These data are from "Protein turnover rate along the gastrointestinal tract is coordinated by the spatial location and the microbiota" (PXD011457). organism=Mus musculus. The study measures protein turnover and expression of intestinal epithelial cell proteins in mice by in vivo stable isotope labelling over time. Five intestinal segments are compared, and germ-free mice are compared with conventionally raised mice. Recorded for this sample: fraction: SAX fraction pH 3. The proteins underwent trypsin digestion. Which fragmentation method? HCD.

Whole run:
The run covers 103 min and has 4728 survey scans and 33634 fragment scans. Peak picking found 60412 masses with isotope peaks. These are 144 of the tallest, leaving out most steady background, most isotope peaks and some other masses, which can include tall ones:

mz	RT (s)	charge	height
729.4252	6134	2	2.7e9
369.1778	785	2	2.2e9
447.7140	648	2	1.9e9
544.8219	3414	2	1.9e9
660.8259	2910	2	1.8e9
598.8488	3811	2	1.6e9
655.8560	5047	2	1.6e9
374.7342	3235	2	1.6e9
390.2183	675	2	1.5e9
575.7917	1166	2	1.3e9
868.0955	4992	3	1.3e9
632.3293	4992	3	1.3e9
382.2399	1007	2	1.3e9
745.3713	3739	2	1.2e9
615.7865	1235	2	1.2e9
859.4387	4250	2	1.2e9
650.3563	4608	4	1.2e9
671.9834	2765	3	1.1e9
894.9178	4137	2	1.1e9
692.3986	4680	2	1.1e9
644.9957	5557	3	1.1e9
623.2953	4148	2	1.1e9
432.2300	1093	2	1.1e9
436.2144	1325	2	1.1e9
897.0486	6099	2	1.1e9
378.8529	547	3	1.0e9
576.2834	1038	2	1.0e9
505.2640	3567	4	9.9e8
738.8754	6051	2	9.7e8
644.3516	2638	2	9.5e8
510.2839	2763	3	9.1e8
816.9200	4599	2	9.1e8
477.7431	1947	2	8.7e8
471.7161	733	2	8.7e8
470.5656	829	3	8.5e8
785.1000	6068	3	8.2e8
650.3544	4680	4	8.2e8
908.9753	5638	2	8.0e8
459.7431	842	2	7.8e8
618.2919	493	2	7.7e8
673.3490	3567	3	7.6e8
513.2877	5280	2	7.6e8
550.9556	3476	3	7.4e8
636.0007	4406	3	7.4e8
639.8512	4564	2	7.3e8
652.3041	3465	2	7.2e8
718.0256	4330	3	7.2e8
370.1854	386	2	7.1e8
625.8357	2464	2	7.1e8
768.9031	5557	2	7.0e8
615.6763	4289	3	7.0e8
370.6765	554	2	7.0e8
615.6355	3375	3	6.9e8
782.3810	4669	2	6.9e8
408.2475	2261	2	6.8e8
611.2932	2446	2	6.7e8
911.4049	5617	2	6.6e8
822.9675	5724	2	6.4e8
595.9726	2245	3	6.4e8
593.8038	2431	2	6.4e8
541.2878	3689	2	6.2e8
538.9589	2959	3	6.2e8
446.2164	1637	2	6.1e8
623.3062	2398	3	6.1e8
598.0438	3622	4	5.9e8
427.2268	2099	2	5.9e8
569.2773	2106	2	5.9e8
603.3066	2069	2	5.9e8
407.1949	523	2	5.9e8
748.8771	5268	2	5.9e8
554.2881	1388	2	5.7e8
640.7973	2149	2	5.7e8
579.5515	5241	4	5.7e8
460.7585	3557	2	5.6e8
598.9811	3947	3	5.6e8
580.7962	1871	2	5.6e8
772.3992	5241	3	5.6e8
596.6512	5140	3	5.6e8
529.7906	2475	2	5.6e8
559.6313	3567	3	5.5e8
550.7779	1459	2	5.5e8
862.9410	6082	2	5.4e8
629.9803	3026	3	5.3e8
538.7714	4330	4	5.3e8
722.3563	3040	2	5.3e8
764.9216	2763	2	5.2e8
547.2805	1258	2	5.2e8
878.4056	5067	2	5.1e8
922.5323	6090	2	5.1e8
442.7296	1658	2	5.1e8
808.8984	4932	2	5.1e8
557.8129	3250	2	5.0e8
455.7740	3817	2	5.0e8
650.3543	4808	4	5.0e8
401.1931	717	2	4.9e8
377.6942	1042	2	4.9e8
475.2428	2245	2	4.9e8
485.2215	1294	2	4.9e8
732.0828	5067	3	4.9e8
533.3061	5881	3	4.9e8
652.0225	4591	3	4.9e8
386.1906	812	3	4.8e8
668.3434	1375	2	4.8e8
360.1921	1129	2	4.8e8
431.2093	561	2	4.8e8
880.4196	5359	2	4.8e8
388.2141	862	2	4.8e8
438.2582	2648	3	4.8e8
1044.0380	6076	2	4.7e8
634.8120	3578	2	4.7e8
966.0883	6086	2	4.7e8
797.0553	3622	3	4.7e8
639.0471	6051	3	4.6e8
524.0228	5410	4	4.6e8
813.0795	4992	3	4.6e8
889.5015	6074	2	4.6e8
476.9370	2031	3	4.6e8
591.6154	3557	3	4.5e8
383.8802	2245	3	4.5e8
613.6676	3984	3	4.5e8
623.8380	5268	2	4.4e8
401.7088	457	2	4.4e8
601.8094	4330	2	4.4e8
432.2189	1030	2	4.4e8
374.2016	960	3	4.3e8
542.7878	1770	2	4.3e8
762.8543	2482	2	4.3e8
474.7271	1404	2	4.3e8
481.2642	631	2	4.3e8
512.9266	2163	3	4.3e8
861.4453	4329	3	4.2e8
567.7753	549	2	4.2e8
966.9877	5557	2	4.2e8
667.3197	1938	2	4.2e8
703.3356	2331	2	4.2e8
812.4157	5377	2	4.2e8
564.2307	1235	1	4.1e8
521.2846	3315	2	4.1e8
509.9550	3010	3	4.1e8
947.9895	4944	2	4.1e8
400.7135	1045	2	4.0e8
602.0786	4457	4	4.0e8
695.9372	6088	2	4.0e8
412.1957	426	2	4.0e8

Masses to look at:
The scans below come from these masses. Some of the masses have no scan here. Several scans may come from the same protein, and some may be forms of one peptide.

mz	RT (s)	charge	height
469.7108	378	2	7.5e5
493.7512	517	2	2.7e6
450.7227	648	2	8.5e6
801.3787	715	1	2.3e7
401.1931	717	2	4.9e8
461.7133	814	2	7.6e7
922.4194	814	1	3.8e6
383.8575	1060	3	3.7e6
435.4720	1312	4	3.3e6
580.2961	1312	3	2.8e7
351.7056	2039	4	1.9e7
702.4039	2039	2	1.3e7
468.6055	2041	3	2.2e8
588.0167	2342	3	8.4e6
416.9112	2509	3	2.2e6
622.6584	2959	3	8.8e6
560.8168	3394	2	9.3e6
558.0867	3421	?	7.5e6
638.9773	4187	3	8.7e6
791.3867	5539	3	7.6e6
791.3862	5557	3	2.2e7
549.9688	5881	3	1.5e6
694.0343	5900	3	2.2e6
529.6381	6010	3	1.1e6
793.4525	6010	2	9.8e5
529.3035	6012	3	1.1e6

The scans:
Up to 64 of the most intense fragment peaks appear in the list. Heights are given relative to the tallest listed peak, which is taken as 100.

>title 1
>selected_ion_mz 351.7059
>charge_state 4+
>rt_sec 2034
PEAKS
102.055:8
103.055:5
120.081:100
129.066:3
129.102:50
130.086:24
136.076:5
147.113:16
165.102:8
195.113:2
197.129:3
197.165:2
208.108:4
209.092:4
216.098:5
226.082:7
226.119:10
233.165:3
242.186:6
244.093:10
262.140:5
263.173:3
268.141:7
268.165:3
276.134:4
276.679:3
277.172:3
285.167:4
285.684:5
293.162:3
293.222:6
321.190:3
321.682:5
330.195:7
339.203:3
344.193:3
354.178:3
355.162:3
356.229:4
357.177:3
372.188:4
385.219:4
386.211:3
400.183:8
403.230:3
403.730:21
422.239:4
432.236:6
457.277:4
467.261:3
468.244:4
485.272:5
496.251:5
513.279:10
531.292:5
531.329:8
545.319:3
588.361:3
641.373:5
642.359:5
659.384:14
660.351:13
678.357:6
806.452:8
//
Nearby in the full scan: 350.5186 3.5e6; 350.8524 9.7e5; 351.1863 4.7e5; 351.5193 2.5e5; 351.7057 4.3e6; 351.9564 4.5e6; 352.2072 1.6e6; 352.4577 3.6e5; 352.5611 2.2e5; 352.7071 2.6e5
Proposed peptide: LKNELFQRLDK
Match probability: 99%
Protein: Hydroxyacyl-coenzyme A dehydrogenase, mitochondrial (Hadh, Q61425)
Fragment ions: [(102.055, "imm E"), (120.081, "imm F"), (129.102, "y1-H2O"), (130.086, "y1-NH3"), (147.113, "y1"), (216.098, "internal NE-CO"), (226.082, "internal NE-H2O"), (242.186, "b2"), (244.093, "internal NE"), (262.140, "y2"), (276.134, "internal FQ"), (285.167, "internal QR"), (321.190, "y5-H2O++"), (321.682, "y5-NH3++"), (330.195, "y5++"), (339.203, "b3-NH3"), (354.178, "internal KNE-H2O"), (356.229, "b3"), (357.177, "internal NEL"), (372.188, "internal KNE"), (385.219, "internal RLD"), (403.730, "y6++"), (432.236, "internal FQR"), (457.277, "a4"), (467.261, "b4-H2O"), (468.244, "b4-NH3"), (485.272, "b4"), (513.279, "internal QRLD"), (531.329, "y4"), (545.319, "internal LFQR"), (641.373, "y5-H2O"), (642.359, "y5-NH3"), (659.384, "y5"), (806.452, "y6")]

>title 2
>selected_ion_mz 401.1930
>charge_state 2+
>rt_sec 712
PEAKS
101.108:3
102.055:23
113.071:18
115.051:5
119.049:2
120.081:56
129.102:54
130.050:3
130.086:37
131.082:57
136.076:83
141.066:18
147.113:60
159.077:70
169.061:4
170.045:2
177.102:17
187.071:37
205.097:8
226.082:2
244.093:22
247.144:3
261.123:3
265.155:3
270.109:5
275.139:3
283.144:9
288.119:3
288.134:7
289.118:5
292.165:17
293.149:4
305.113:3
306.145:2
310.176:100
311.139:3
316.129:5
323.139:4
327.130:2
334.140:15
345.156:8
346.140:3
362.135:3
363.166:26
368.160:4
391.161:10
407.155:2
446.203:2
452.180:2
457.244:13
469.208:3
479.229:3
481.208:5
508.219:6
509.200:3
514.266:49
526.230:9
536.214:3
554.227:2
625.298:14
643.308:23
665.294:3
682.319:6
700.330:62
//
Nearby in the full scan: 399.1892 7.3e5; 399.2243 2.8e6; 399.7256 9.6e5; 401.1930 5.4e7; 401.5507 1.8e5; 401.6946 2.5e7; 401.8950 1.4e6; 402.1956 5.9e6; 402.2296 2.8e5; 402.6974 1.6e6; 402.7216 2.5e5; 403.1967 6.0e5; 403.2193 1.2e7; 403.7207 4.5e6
Proposed peptide: TGEGFYK
Match probability: 99%
Protein: Hydroxyacyl-coenzyme A dehydrogenase, mitochondrial (Hadh, Q61425)
Fragment ions: [(101.108, "imm K"), (102.055, "imm E"), (120.081, "imm F"), (129.102, "y1-H2O"), (130.086, "y1-NH3"), (131.082, "a2"), (136.076, "imm Y"), (141.066, "b2-H2O"), (147.113, "y1"), (159.077, "b2"), (169.061, "internal GE-H2O"), (177.102, "internal GF-CO"), (187.071, "internal GE"), (205.097, "internal GF"), (226.082, "internal GEG-H2O"), (244.093, "internal GEG"), (270.109, "b3-H2O"), (283.144, "internal FY-CO"), (288.119, "b3"), (292.165, "y2-H2O"), (293.149, "y2-NH3"), (310.176, "y2"), (311.139, "internal FY"), (316.129, "internal EGF-H2O"), (327.130, "b4-H2O"), (334.140, "internal EGF"), (368.160, "internal GFY"), (391.161, "internal GEGF"), (457.244, "y3"), (514.266, "y4"), (625.298, "y5-H2O"), (643.308, "y5"), (682.319, "y6-H2O"), (700.330, "y6")]

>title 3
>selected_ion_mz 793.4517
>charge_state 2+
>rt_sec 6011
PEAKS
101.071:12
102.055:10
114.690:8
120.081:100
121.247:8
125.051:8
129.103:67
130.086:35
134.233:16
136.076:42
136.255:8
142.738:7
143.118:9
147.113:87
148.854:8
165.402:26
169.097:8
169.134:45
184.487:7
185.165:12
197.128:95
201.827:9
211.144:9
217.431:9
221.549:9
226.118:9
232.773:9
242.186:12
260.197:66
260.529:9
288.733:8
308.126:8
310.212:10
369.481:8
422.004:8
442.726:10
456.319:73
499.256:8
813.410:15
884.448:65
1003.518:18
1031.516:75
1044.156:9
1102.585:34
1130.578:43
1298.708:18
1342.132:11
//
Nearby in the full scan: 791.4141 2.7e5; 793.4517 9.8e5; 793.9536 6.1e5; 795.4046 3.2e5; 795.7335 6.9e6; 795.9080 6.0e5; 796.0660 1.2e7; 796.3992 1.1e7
Proposed peptide: DLRAVEEAFVPVIK
Match probability: 90%
Protein: Poly(A) polymerase alpha (Papola, Q61183) (or a close relative)
Fragment ions: [(102.055, "imm E"), (120.081, "imm F"), (129.103, "y1-H2O"), (130.086, "y1-NH3"), (147.113, "y1"), (169.134, "internal VP-CO"), (197.128, "internal VP"), (242.186, "y2-H2O"), (260.197, "y2"), (310.212, "internal PVI"), (442.726, "b8++"), (456.319, "y4"), (813.410, "b7"), (884.448, "b8"), (1003.518, "a9"), (1031.516, "b9"), (1102.585, "a10"), (1130.578, "b10")]

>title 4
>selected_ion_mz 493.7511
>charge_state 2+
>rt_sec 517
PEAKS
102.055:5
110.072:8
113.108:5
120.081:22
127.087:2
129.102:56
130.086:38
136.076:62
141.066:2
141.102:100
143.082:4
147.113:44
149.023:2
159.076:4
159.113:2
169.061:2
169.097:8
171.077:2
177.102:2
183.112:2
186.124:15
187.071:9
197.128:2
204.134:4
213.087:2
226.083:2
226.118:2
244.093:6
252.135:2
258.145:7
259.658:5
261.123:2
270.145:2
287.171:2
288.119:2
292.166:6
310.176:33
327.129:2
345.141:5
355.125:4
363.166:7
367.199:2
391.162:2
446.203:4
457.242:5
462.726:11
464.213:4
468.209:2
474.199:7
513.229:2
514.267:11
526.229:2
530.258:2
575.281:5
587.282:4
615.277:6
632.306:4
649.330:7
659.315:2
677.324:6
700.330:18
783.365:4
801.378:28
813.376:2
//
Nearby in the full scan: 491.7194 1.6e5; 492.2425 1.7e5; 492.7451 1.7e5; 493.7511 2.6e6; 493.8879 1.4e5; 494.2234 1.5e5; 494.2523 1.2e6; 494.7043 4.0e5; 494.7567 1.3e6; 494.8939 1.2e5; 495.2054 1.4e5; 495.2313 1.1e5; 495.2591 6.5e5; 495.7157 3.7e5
Relative to scan 2, the neutral mass is about 185.12 Da heavier. The peaks in common include that scan's y1, y2, y3, y4 and y6.
Proposed peptide: [Carbamidomethyl]-KTGEGFYK
Match probability: 65%
Competing matches: K[Carbamidomethyl]TGEGFYK (prob. 25%)
The doubt is over which residue is modified.
Protein: Hydroxyacyl-coenzyme A dehydrogenase, mitochondrial (Hadh, Q61425)
Fragment ions for the leading candidate: [(102.055, "imm E"), (120.081, "imm F"), (129.102, "y1-H2O"), (130.086, "y1-NH3"), (136.076, "imm Y"), (141.066, "internal TG-H2O"), (147.113, "y1"), (159.076, "internal TG"), (169.061, "internal GE-H2O"), (186.124, "b1"), (187.071, "internal GE"), (226.083, "internal GEG-H2O"), (244.093, "internal GEG"), (270.145, "b2-NH3"), (287.171, "b2"), (288.119, "internal TGE"), (292.166, "y2-H2O"), (310.176, "y2"), (345.141, "internal TGEG"), (391.162, "internal GEGF"), (457.242, "y3"), (513.229, "b5-NH3"), (514.267, "y4"), (530.258, "b5"), (649.330, "a6"), (659.315, "b6-H2O"), (677.324, "b6"), (700.330, "y6"), (783.365, "y7-H2O"), (801.378, "y7")]

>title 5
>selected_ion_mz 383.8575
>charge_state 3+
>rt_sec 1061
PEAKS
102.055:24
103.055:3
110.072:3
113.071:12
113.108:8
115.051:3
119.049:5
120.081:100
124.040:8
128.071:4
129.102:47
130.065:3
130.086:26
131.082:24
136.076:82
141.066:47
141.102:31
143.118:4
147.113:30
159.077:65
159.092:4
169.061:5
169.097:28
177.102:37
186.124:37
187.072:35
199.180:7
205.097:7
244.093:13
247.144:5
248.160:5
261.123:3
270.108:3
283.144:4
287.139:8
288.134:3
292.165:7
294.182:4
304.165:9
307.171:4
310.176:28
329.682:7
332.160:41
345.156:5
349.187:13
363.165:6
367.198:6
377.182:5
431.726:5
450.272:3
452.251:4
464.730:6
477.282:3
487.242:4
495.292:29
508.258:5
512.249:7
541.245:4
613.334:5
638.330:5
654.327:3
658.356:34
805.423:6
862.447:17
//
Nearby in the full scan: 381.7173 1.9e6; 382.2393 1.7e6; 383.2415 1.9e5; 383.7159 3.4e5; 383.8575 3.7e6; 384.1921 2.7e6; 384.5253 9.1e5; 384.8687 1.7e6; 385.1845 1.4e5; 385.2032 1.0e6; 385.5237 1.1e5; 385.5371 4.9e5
Compared with scan 2, this peptide measures about 348.18 Da heavier. Shared peaks include that scan's b2, y1 and y2. Moved by the same mass: that scan's y3 to 805.423 (y5 here), y4 to 862.447 (y6 here).
Proposed peptide: TGEGFYK[Carbamidomethyl]YK
Match probability: 75%
Protein: Hydroxyacyl-coenzyme A dehydrogenase, mitochondrial (Hadh, Q61425), if the peptide is right
Fragment ions: [(102.055, "imm E"), (120.081, "imm F"), (129.102, "y1-H2O"), (130.086, "y1-NH3"), (131.082, "a2"), (136.076, "imm Y"), (141.066, "b2-H2O"), (147.113, "y1"), (159.077, "b2"), (169.061, "internal GE-H2O"), (177.102, "internal GF-CO"), (187.072, "internal GE"), (205.097, "internal GF"), (244.093, "internal GEG"), (270.108, "b3-H2O"), (292.165, "y2-H2O"), (310.176, "y2"), (329.682, "y4++"), (349.187, "internal YK[Carbamidomethyl]"), (431.726, "y6++"), (477.282, "y3-H2O"), (487.242, "y7-H2O++"), (495.292, "y3"), (512.249, "internal YK[Carbamidomethyl]Y"), (658.356, "y4"), (805.423, "y5"), (862.447, "y6")]

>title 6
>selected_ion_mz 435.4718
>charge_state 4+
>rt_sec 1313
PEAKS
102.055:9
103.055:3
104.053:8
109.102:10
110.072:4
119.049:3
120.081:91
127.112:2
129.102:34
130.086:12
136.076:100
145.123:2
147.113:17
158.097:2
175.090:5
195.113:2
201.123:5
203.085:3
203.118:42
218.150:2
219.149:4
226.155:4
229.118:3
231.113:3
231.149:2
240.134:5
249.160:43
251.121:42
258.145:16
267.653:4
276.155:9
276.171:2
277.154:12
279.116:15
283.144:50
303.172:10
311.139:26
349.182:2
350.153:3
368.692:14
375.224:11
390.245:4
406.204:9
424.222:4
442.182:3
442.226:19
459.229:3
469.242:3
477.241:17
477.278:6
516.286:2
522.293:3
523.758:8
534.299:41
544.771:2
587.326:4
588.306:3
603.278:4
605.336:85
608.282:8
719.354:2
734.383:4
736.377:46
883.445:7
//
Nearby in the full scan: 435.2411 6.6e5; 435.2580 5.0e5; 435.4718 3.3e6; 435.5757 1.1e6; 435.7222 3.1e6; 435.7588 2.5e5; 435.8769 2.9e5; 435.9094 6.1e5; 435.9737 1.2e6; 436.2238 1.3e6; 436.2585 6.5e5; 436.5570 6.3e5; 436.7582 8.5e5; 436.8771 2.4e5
Proposed peptide: KFTENPKAGDEFVEK
Match probability: 90%
Protein: Hydroxyacyl-coenzyme A dehydrogenase, mitochondrial (Hadh, Q61425)
Fragment ions: [(102.055, "imm E"), (120.081, "imm F"), (129.102, "y1-H2O"), (130.086, "y1-NH3"), (147.113, "y1"), (258.145, "y2-H2O"), (276.155, "y2"), (276.171, "b2"), (375.224, "y3"), (522.293, "y4"), (544.771, "b10++"), (603.278, "b5-NH3")]

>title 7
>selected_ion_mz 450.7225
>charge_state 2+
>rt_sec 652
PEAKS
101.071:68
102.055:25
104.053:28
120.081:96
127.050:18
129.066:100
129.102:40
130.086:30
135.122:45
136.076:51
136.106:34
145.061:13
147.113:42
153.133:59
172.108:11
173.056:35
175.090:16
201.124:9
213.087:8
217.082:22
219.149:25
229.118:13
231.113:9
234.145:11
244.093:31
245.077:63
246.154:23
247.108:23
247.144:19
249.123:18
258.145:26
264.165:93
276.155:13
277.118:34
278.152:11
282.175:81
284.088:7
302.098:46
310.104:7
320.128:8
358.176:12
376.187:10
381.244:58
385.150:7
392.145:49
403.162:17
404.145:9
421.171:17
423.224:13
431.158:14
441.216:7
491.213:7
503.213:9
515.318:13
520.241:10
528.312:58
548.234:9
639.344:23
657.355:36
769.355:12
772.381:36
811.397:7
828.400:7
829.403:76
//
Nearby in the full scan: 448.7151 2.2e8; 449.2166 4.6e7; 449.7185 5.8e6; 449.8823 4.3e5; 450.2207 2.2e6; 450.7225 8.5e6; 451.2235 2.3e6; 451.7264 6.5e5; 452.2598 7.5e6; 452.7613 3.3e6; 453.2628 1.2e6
Proposed peptide: AGDEFVEK[Label:13C(6)]
Match probability: 99%
Protein: Hydroxyacyl-coenzyme A dehydrogenase, mitochondrial (Hadh, Q61425)
Fragment ions: [(101.071, "a2"), (102.055, "imm E"), (120.081, "imm F"), (129.066, "b2"), (135.122, "y1-H2O"), (136.106, "y1-NH3"), (145.061, "internal GD-CO"), (153.133, "y1"), (173.056, "internal GD"), (201.124, "internal VE-CO"), (217.082, "internal DE-CO"), (219.149, "internal FV-CO"), (229.118, "internal VE"), (244.093, "b3"), (245.077, "internal DE"), (247.144, "internal FV"), (249.123, "internal EF-CO"), (264.165, "y2-H2O"), (277.118, "internal EF"), (282.175, "y2"), (284.088, "internal GDE-H2O"), (302.098, "internal GDE"), (358.176, "internal EFV-H2O"), (376.187, "internal EFV"), (381.244, "y3"), (392.145, "internal DEF"), (491.213, "internal DEFV"), (528.312, "y4"), (639.344, "y5-H2O"), (657.355, "y5"), (772.381, "y6"), (811.397, "y7-H2O"), (829.403, "y7")]

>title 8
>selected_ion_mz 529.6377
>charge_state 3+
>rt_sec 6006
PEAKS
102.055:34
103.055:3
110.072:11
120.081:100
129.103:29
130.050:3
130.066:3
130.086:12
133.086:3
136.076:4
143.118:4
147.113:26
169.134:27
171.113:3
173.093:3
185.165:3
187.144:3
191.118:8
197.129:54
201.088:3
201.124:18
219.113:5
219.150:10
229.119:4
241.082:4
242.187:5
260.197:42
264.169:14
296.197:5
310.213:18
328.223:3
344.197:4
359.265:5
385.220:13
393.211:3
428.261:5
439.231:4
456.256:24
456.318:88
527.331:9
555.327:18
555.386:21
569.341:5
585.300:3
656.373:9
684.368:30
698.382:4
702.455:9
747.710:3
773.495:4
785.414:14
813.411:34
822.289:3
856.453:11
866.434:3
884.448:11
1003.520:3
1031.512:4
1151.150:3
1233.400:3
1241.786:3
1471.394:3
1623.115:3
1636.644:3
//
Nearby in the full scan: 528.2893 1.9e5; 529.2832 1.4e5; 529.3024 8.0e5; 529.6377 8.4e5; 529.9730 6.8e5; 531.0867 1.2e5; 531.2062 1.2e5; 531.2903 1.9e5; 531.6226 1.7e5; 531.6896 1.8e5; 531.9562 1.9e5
Proposed peptide: DLRAVEEAFVPVIK selected as M+1
Match probability: 99%
Protein: Poly(A) polymerase alpha (Papola, Q61183) (or a close relative)
Fragment ions: [(102.055, "imm E"), (120.081, "imm F"), (129.103, "y1-H2O"), (130.086, "y1-NH3"), (143.118, "internal AV-CO"), (147.113, "y1"), (169.134, "internal VP-CO"), (171.113, "internal AV"), (173.093, "internal EA-CO"), (191.118, "internal AF-CO"), (197.129, "internal VP"), (201.088, "internal EA"), (201.124, "a2"), (219.113, "internal AF"), (229.119, "b2"), (242.187, "y2-H2O"), (260.197, "y2"), (296.197, "internal VPV"), (310.213, "internal PVI"), (344.197, "internal FVP"), (359.265, "y3"), (385.220, "b3"), (428.261, "a4"), (439.231, "b4-NH3"), (456.256, "b4"), (456.318, "y4"), (527.331, "a5"), (555.327, "b5"), (555.386, "y5"), (656.373, "a6"), (684.368, "b6"), (702.455, "y6"), (773.495, "y7"), (785.414, "a7"), (813.411, "b7"), (856.453, "a8"), (866.434, "b8-H2O"), (884.448, "b8"), (1003.520, "a9"), (1031.512, "b9")]

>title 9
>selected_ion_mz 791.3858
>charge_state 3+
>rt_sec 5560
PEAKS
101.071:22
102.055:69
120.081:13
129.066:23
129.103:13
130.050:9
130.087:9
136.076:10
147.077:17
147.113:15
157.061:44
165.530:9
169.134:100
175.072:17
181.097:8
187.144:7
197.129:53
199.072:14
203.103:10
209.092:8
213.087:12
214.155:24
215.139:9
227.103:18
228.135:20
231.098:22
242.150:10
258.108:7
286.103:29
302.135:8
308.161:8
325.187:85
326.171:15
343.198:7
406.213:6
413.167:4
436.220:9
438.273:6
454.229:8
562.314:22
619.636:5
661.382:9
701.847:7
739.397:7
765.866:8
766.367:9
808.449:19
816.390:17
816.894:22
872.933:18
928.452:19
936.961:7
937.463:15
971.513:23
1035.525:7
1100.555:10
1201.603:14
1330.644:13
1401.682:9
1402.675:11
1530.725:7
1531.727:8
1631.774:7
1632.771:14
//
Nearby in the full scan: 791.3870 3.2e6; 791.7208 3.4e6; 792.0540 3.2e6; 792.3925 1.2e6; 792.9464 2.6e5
Proposed peptide: SSEPVQLTEAETEYFVRC[Carbamidomethyl]VK
Match probability: 99%
Protein: Coatomer subunit gamma-2 (Copg2, Q9QXK3)
Fragment ions: [(101.071, "imm Q"), (102.055, "imm E"), (120.081, "imm F"), (129.103, "y1-H2O"), (130.087, "y1-NH3"), (136.076, "imm Y"), (147.077, "a2"), (147.113, "y1"), (157.061, "b2-H2O"), (175.072, "b2"), (286.103, "b3-H2O"), (302.135, "internal TEA"), (308.161, "internal EPV-H2O"), (325.187, "internal PVQ"), (326.171, "internal EPV"), (343.198, "internal QLT"), (406.213, "y3"), (438.273, "internal PVQL"), (454.229, "internal EPVQ"), (562.314, "y4"), (661.382, "y5"), (765.866, "y12++"), (766.367, "y12++ isotope"), (808.449, "y6"), (816.390, "y13++"), (816.894, "y13++ isotope"), (872.933, "y14++"), (928.452, "y15-NH3++"), (936.961, "y15++"), (937.463, "y15++ isotope"), (971.513, "y7"), (1100.555, "y8"), (1201.603, "y9"), (1330.644, "y10"), (1401.682, "y11"), (1402.675, "y11 isotope"), (1530.725, "y12"), (1531.727, "y12 isotope"), (1631.774, "y13")]

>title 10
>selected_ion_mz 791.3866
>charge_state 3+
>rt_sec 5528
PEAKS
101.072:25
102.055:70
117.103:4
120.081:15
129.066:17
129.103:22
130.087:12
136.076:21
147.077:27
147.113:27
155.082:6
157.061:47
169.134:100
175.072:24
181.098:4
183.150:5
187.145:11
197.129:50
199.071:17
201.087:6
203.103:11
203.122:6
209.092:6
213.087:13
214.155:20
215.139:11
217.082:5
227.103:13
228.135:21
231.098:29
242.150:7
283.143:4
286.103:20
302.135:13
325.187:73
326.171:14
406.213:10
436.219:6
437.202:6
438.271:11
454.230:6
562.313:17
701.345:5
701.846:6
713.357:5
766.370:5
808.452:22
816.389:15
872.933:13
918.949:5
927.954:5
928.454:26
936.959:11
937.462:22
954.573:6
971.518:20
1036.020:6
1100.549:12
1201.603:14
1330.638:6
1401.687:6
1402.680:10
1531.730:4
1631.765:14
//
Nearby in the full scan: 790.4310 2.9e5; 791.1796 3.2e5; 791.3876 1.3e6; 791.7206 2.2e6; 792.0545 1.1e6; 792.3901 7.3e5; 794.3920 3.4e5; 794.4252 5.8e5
Same precursor as scan 9. The peaks in common include scan 9's y8, y9, y10, y11, y13, y13++, y14++ and y15++.
Proposed peptide: SSEPVQLTEAETEYFVRC[Carbamidomethyl]VK
Match probability: 99%
Protein: Coatomer subunit gamma-2 (Copg2, Q9QXK3)
Fragment ions: [(101.072, "imm Q"), (102.055, "imm E"), (120.081, "imm F"), (129.103, "y1-H2O"), (130.087, "y1-NH3"), (136.076, "imm Y"), (147.077, "a2"), (147.113, "y1"), (157.061, "b2-H2O"), (175.072, "b2"), (286.103, "b3-H2O"), (302.135, "internal TEA"), (325.187, "internal PVQ"), (326.171, "internal EPV"), (406.213, "y3"), (438.271, "internal PVQL"), (454.230, "internal EPVQ"), (562.313, "y4"), (701.345, "y11++"), (701.846, "y11++ isotope"), (808.452, "y6"), (816.389, "y13++"), (872.933, "y14++"), (927.954, "y15-H2O++"), (928.454, "y15-NH3++"), (936.959, "y15++"), (937.462, "y15++ isotope"), (971.518, "y7"), (1100.549, "y8"), (1201.603, "y9"), (1330.638, "y10"), (1401.687, "y11"), (1631.765, "y13")]

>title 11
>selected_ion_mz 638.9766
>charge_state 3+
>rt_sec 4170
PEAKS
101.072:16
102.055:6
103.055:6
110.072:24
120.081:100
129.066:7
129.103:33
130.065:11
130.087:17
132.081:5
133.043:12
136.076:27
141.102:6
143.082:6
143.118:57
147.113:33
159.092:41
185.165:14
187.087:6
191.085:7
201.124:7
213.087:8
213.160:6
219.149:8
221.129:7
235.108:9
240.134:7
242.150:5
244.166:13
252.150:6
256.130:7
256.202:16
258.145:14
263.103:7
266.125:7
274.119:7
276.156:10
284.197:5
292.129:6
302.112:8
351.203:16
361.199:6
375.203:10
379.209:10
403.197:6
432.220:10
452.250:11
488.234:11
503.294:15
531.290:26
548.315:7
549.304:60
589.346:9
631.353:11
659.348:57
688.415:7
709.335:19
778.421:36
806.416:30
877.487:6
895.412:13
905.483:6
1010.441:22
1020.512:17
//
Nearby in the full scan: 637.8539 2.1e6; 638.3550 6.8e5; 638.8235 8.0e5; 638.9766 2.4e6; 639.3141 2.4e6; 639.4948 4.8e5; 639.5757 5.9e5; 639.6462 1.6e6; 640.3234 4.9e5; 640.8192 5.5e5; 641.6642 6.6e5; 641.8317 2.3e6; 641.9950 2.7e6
Proposed peptide: SRTSVQFVDWC[Carbamidomethyl]PTGFK
Match probability: 99%
Protein: Tubulin alpha chain-like 3 (Tubal3, Q3UX10)
Fragment ions: [(101.072, "imm Q"), (120.081, "imm F"), (129.103, "y1-H2O"), (130.087, "y1-NH3"), (133.043, "imm C(cam)"), (147.113, "y1"), (159.092, "imm W"), (256.130, "internal PTG"), (274.119, "internal DW-CO"), (302.112, "internal DW"), (351.203, "y3"), (375.203, "internal VQF"), (403.197, "internal PTGF"), (432.220, "b4"), (452.250, "y4"), (503.294, "a5"), (531.290, "b5"), (549.304, "y5"), (631.353, "a6"), (659.348, "b6"), (709.335, "y6"), (778.421, "a7"), (806.416, "b7"), (877.487, "a8"), (895.412, "y7"), (905.483, "b8"), (1010.441, "y8"), (1020.512, "b9")]

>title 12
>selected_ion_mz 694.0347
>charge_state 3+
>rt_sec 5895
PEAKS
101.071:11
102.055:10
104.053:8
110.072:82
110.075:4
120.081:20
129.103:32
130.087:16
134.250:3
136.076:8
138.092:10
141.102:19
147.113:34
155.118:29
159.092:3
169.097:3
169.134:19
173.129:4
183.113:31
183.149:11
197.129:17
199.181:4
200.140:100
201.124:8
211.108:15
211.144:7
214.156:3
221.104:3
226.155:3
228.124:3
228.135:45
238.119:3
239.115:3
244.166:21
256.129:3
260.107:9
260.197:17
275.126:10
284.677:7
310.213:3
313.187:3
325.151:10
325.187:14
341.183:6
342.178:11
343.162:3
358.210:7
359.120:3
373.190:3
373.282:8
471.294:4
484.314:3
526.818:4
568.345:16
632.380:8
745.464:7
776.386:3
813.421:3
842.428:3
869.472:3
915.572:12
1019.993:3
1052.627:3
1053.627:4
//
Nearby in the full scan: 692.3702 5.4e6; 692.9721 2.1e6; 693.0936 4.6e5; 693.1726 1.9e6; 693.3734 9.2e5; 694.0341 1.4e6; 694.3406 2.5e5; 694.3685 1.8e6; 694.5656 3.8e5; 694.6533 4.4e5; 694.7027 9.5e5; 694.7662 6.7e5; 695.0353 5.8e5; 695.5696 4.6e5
Proposed peptide: NLNLNDESQHGLLMQLLK
Match probability: 99%
Protein: Exportin-7 (Xpo7, Q9EPK7)
Fragment ions: [(101.071, "imm Q"), (102.055, "imm E"), (104.053, "imm M"), (110.072, "imm H"), (129.103, "y1-H2O"), (130.087, "y1-NH3"), (147.113, "y1"), (200.140, "a2"), (211.108, "b2-NH3"), (228.135, "b2"), (260.107, "internal MQ"), (260.197, "y2"), (325.151, "b3-NH3"), (342.178, "b3"), (343.162, "internal LND"), (359.120, "internal NDE"), (373.190, "internal LMQ"), (373.282, "y3"), (484.314, "y4-NH3"), (526.818, "y9++"), (632.380, "y5"), (745.464, "y6"), (813.421, "y14++"), (915.572, "y8"), (1052.627, "y9"), (1053.627, "y9 isotope")]

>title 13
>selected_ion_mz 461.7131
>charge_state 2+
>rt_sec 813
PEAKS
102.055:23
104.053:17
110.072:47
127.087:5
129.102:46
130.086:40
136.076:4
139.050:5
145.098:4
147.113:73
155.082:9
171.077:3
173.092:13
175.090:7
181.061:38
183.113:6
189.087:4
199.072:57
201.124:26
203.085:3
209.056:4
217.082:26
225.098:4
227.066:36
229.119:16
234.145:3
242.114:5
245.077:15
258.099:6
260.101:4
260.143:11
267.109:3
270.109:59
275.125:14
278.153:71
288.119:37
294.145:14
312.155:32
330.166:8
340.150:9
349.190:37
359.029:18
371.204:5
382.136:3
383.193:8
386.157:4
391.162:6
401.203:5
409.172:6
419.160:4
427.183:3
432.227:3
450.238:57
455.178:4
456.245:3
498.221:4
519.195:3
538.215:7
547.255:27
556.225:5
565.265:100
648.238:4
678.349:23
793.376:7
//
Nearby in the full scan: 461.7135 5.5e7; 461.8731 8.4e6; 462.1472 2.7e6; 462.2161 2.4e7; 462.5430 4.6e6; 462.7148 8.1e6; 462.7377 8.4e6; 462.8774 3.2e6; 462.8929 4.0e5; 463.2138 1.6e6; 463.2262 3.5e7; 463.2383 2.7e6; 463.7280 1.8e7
Proposed peptide: EDIDTAMK
Match probability: 99%
Protein: Hydroxyacyl-coenzyme A dehydrogenase, mitochondrial (Hadh, Q61425)
Fragment ions: [(102.055, "a1"), (104.053, "imm M"), (129.102, "y1-H2O"), (130.086, "y1-NH3"), (145.098, "internal TA-CO"), (147.113, "y1"), (155.082, "internal TA-H2O"), (173.092, "internal TA"), (175.090, "internal AM-CO"), (201.124, "internal DI-CO"), (203.085, "internal AM"), (217.082, "a2"), (227.066, "b2-H2O"), (229.119, "internal DI"), (245.077, "b2"), (260.143, "y2-H2O"), (270.109, "internal DTA-H2O"), (278.153, "y2"), (288.119, "internal DTA"), (330.166, "a3"), (340.150, "b3-H2O"), (349.190, "y3"), (401.203, "internal IDTA"), (419.160, "internal DTAM"), (432.227, "y4-H2O"), (450.238, "y4"), (455.178, "b4-H2O"), (547.255, "y5-H2O"), (556.225, "b5-H2O"), (565.265, "y5"), (678.349, "y6"), (793.376, "y7")]

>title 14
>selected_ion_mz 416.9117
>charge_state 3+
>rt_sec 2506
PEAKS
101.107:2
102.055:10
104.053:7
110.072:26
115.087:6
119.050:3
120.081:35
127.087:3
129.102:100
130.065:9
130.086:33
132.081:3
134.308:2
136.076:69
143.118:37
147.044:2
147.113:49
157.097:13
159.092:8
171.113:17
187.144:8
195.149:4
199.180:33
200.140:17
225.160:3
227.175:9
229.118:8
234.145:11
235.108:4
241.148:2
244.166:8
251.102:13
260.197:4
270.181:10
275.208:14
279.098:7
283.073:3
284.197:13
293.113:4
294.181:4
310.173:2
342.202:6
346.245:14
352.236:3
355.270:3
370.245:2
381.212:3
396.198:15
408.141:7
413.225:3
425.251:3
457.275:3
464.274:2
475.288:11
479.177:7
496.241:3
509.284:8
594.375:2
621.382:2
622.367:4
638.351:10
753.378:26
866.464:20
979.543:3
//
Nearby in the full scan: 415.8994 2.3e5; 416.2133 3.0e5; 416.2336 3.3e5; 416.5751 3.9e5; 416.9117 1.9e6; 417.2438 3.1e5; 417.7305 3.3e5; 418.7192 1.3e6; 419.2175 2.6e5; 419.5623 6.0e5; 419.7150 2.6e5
Proposed peptide: VGLLLDYEAKK
Match probability: 99%
Protein: SPRY domain-containing protein 4 (Spryd4, Q91WK1)
Fragment ions: [(101.107, "imm K"), (102.055, "imm E"), (129.102, "a2"), (130.086, "y1-NH3"), (136.076, "imm Y"), (143.118, "internal GL-CO"), (147.113, "y1"), (157.097, "b2"), (171.113, "internal GL"), (199.180, "internal LL-CO"), (200.140, "internal AK"), (227.175, "internal LL"), (229.118, "internal LD"), (251.102, "internal DY-CO"), (270.181, "b3"), (275.208, "y2"), (279.098, "internal DY"), (284.197, "internal GLL"), (293.113, "internal YE"), (342.202, "internal LLD"), (346.245, "y3"), (408.141, "internal DYE"), (457.275, "y4-H2O"), (475.288, "y4"), (479.177, "internal DYEA"), (638.351, "y5"), (753.378, "y6"), (866.464, "y7"), (979.543, "y8")]

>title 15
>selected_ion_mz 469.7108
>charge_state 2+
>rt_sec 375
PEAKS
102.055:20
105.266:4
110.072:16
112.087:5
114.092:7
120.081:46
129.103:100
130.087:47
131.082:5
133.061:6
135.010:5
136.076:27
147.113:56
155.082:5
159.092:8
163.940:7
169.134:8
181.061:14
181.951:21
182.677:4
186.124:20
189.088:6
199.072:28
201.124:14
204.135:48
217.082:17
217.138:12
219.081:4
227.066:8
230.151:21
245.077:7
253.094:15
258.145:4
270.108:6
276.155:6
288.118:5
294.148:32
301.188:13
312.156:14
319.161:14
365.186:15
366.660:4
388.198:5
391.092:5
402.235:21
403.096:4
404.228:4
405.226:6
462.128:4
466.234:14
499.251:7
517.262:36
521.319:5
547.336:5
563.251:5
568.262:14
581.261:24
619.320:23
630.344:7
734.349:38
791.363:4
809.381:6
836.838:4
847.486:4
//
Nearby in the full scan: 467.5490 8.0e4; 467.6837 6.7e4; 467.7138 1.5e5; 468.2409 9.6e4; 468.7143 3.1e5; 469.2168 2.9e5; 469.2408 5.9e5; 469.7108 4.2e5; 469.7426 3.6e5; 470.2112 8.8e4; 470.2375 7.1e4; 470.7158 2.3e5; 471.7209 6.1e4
Relative to scan 13, the neutral mass is about 16.00 Da heavier. Recurring here: that scan's b2 and y1. Shifted by that mass: that scan's y2 to 294.148, y3 to 365.186, y4 to 466.234, y5 to 581.261.
Proposed peptide: EDIDTAM[Oxidation]K
Match probability: 99%
Protein: Hydroxyacyl-coenzyme A dehydrogenase, mitochondrial (Hadh, Q61425)
Fragment ions: [(102.055, "a1"), (129.103, "y1-H2O"), (130.087, "y1-NH3"), (147.113, "y1"), (217.082, "a2"), (227.066, "b2-H2O"), (230.151, "y2-CH4SO"), (245.077, "b2"), (270.108, "internal DTA-H2O"), (288.118, "internal DTA"), (294.148, "y2"), (301.188, "y3-CH4SO"), (365.186, "y3"), (402.235, "y4-CH4SO"), (466.234, "y4"), (517.262, "y5-CH4SO"), (563.251, "y5-H2O"), (581.261, "y5"), (630.344, "y6-CH4SO"), (791.363, "y7-H2O")]

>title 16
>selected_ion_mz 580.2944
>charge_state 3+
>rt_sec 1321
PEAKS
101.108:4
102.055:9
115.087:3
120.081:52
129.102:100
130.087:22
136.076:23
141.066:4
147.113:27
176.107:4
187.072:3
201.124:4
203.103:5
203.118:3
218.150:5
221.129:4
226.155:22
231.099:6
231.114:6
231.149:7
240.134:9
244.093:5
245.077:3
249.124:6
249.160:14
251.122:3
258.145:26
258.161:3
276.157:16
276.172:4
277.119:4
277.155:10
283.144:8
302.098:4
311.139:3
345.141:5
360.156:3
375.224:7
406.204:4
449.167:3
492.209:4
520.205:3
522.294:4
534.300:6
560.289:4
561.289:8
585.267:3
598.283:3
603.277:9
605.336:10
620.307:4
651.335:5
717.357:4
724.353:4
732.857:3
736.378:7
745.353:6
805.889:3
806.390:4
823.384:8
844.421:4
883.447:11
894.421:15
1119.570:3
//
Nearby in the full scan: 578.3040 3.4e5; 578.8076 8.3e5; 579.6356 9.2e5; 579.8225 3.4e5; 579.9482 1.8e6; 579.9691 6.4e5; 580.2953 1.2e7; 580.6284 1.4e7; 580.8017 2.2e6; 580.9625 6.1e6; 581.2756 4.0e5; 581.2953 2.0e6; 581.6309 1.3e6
Same neutral mass as scan 6, at another charge and at about the same time. The peaks in common include scan 6's b2, y1, y2, y3 and y4.
Proposed peptide: KFTENPKAGDEFVEK
Match probability: 99%
Protein: Hydroxyacyl-coenzyme A dehydrogenase, mitochondrial (Hadh, Q61425)
Fragment ions: [(101.108, "a1"), (102.055, "imm E"), (120.081, "imm F"), (129.102, "y1-H2O"), (130.087, "y1-NH3"), (147.113, "y1"), (244.093, "internal AGD"), (258.145, "y2-H2O"), (258.161, "b2-H2O"), (276.157, "y2"), (276.172, "b2"), (302.098, "internal GDE"), (345.141, "internal TEN"), (375.224, "y3"), (449.167, "internal GDEF"), (492.209, "internal FTEN"), (522.294, "y4"), (560.289, "y10++"), (598.283, "internal PKAGDE"), (603.277, "b5-NH3"), (620.307, "b5"), (651.335, "y5"), (717.357, "b6"), (805.889, "y14++"), (806.390, "y14++ isotope"), (823.384, "y7"), (894.421, "y8"), (1119.570, "y10")]

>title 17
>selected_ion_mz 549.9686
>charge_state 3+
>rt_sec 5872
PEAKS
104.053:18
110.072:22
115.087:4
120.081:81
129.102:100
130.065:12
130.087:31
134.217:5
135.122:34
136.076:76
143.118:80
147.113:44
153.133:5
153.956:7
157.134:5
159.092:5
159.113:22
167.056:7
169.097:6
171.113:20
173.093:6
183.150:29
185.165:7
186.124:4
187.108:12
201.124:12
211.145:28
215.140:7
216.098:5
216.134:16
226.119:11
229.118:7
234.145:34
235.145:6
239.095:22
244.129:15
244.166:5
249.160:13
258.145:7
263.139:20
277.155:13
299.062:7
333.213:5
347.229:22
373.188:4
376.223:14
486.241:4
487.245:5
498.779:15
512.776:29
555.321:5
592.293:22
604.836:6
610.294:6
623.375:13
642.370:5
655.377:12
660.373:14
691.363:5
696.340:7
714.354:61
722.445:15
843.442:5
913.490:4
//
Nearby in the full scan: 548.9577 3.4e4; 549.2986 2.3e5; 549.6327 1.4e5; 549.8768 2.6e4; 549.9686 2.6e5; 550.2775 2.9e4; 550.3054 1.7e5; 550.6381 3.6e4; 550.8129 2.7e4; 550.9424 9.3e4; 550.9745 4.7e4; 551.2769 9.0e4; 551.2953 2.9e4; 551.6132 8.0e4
Proposed peptide: unidentified

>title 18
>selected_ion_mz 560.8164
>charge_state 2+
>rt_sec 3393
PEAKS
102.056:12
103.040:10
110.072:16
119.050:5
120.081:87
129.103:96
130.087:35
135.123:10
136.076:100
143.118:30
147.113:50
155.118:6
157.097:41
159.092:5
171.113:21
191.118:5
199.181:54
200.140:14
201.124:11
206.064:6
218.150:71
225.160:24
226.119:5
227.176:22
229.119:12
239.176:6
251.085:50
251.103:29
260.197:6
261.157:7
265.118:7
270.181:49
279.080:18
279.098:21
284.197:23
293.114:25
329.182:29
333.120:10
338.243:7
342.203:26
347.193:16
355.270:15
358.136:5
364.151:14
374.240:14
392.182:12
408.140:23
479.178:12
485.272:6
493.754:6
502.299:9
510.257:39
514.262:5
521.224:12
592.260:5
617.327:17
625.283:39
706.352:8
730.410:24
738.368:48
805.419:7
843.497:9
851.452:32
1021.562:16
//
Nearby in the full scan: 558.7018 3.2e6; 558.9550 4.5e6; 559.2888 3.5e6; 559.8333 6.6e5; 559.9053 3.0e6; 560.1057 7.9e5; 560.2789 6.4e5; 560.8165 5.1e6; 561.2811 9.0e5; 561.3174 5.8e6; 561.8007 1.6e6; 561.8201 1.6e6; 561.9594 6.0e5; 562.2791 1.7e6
Against scan 14, this peptide measures about 128.10 Da lighter. Shared peaks include scan 14's b2, b3 and y1. Moved by the same mass: scan 14's y3 to 218.150 (y2 here), y4 to 347.193 (y3 here), y5 to 510.257 (y4 here), y6 to 625.283 (y5 here), y7 to 738.368 (y6 here).
Proposed peptide: VGLLLDYEAK
Match probability: 99%
Protein: SPRY domain-containing protein 4 (Spryd4, Q91WK1)
Fragment ions: [(102.056, "imm E"), (129.103, "a2"), (130.087, "y1-NH3"), (136.076, "imm Y"), (143.118, "internal GL-CO"), (147.113, "y1"), (157.097, "b2"), (171.113, "internal GL"), (199.181, "internal LL-CO"), (200.140, "y2-H2O"), (201.124, "y2-NH3"), (218.150, "y2"), (227.176, "internal LL"), (229.119, "internal LD"), (251.103, "internal DY-CO"), (265.118, "internal YE-CO"), (270.181, "b3"), (279.098, "internal DY"), (284.197, "internal GLL"), (293.114, "internal YE"), (329.182, "y3-H2O"), (342.203, "internal LLD"), (347.193, "y3"), (364.151, "internal YEA"), (392.182, "internal LDY"), (408.140, "internal DYE"), (479.178, "internal DYEA"), (510.257, "y4"), (521.224, "internal LDYE"), (625.283, "y5"), (738.368, "y6"), (851.452, "y7"), (1021.562, "y9")]

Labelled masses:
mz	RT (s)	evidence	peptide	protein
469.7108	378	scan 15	EDIDTAM[Oxidation]K	Hadh
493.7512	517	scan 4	[Carbamidomethyl]-KTGEGFYK (site uncertain)	Hadh
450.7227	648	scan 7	AGDEFVEK[Label:13C(6)]	Hadh
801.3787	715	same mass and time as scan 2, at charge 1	TGEGFYK	Hadh
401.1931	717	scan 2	TGEGFYK	Hadh
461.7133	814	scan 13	EDIDTAMK	Hadh
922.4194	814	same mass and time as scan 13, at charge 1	EDIDTAMK	Hadh
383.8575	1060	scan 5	TGEGFYK[Carbamidomethyl]YK (uncertain)	Hadh, if the peptide is right
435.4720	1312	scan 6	KFTENPKAGDEFVEK	Hadh
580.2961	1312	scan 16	KFTENPKAGDEFVEK	Hadh
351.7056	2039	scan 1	LKNELFQRLDK	Hadh
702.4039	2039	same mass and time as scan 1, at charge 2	LKNELFQRLDK	Hadh
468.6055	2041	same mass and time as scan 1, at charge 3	LKNELFQRLDK	Hadh
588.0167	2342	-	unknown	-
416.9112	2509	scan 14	VGLLLDYEAKK	Spryd4
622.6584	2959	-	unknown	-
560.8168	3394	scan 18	VGLLLDYEAK	Spryd4
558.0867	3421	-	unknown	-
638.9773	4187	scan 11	SRTSVQFVDWC[Carbamidomethyl]PTGFK	Tubal3
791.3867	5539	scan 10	SSEPVQLTEAETEYFVRC[Carbamidomethyl]VK	Copg2
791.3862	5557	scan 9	SSEPVQLTEAETEYFVRC[Carbamidomethyl]VK	Copg2
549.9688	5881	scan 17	unknown	-
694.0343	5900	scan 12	NLNLNDESQHGLLMQLLK	Xpo7
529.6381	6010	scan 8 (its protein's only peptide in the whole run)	DLRAVEEAFVPVIK selected as M+1	Papola (or a close relative) (rests on one peptide)
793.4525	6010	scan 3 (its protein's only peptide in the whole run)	DLRAVEEAFVPVIK	Papola (or a close relative) (rests on one peptide)
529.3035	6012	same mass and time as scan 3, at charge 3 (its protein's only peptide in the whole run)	DLRAVEEAFVPVIK	Papola (or a close relative) (rests on one peptide)

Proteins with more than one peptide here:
- Scans 1, 2, 4, 6, 7, 13, 15 and 16: 6 peptides of Hydroxyacyl-coenzyme A dehydrogenase, mitochondrial (Hadh, Q61425). These scans cover residues 81-95, 126-136, 242-249 and 305-312 of its 314 residues. Scan 5 may belong here too.
- Scans 14 and 18: 2 peptides of SPRY domain-containing protein 4 (Spryd4, Q91WK1). These scans cover residues 151-161 of its 207 residues.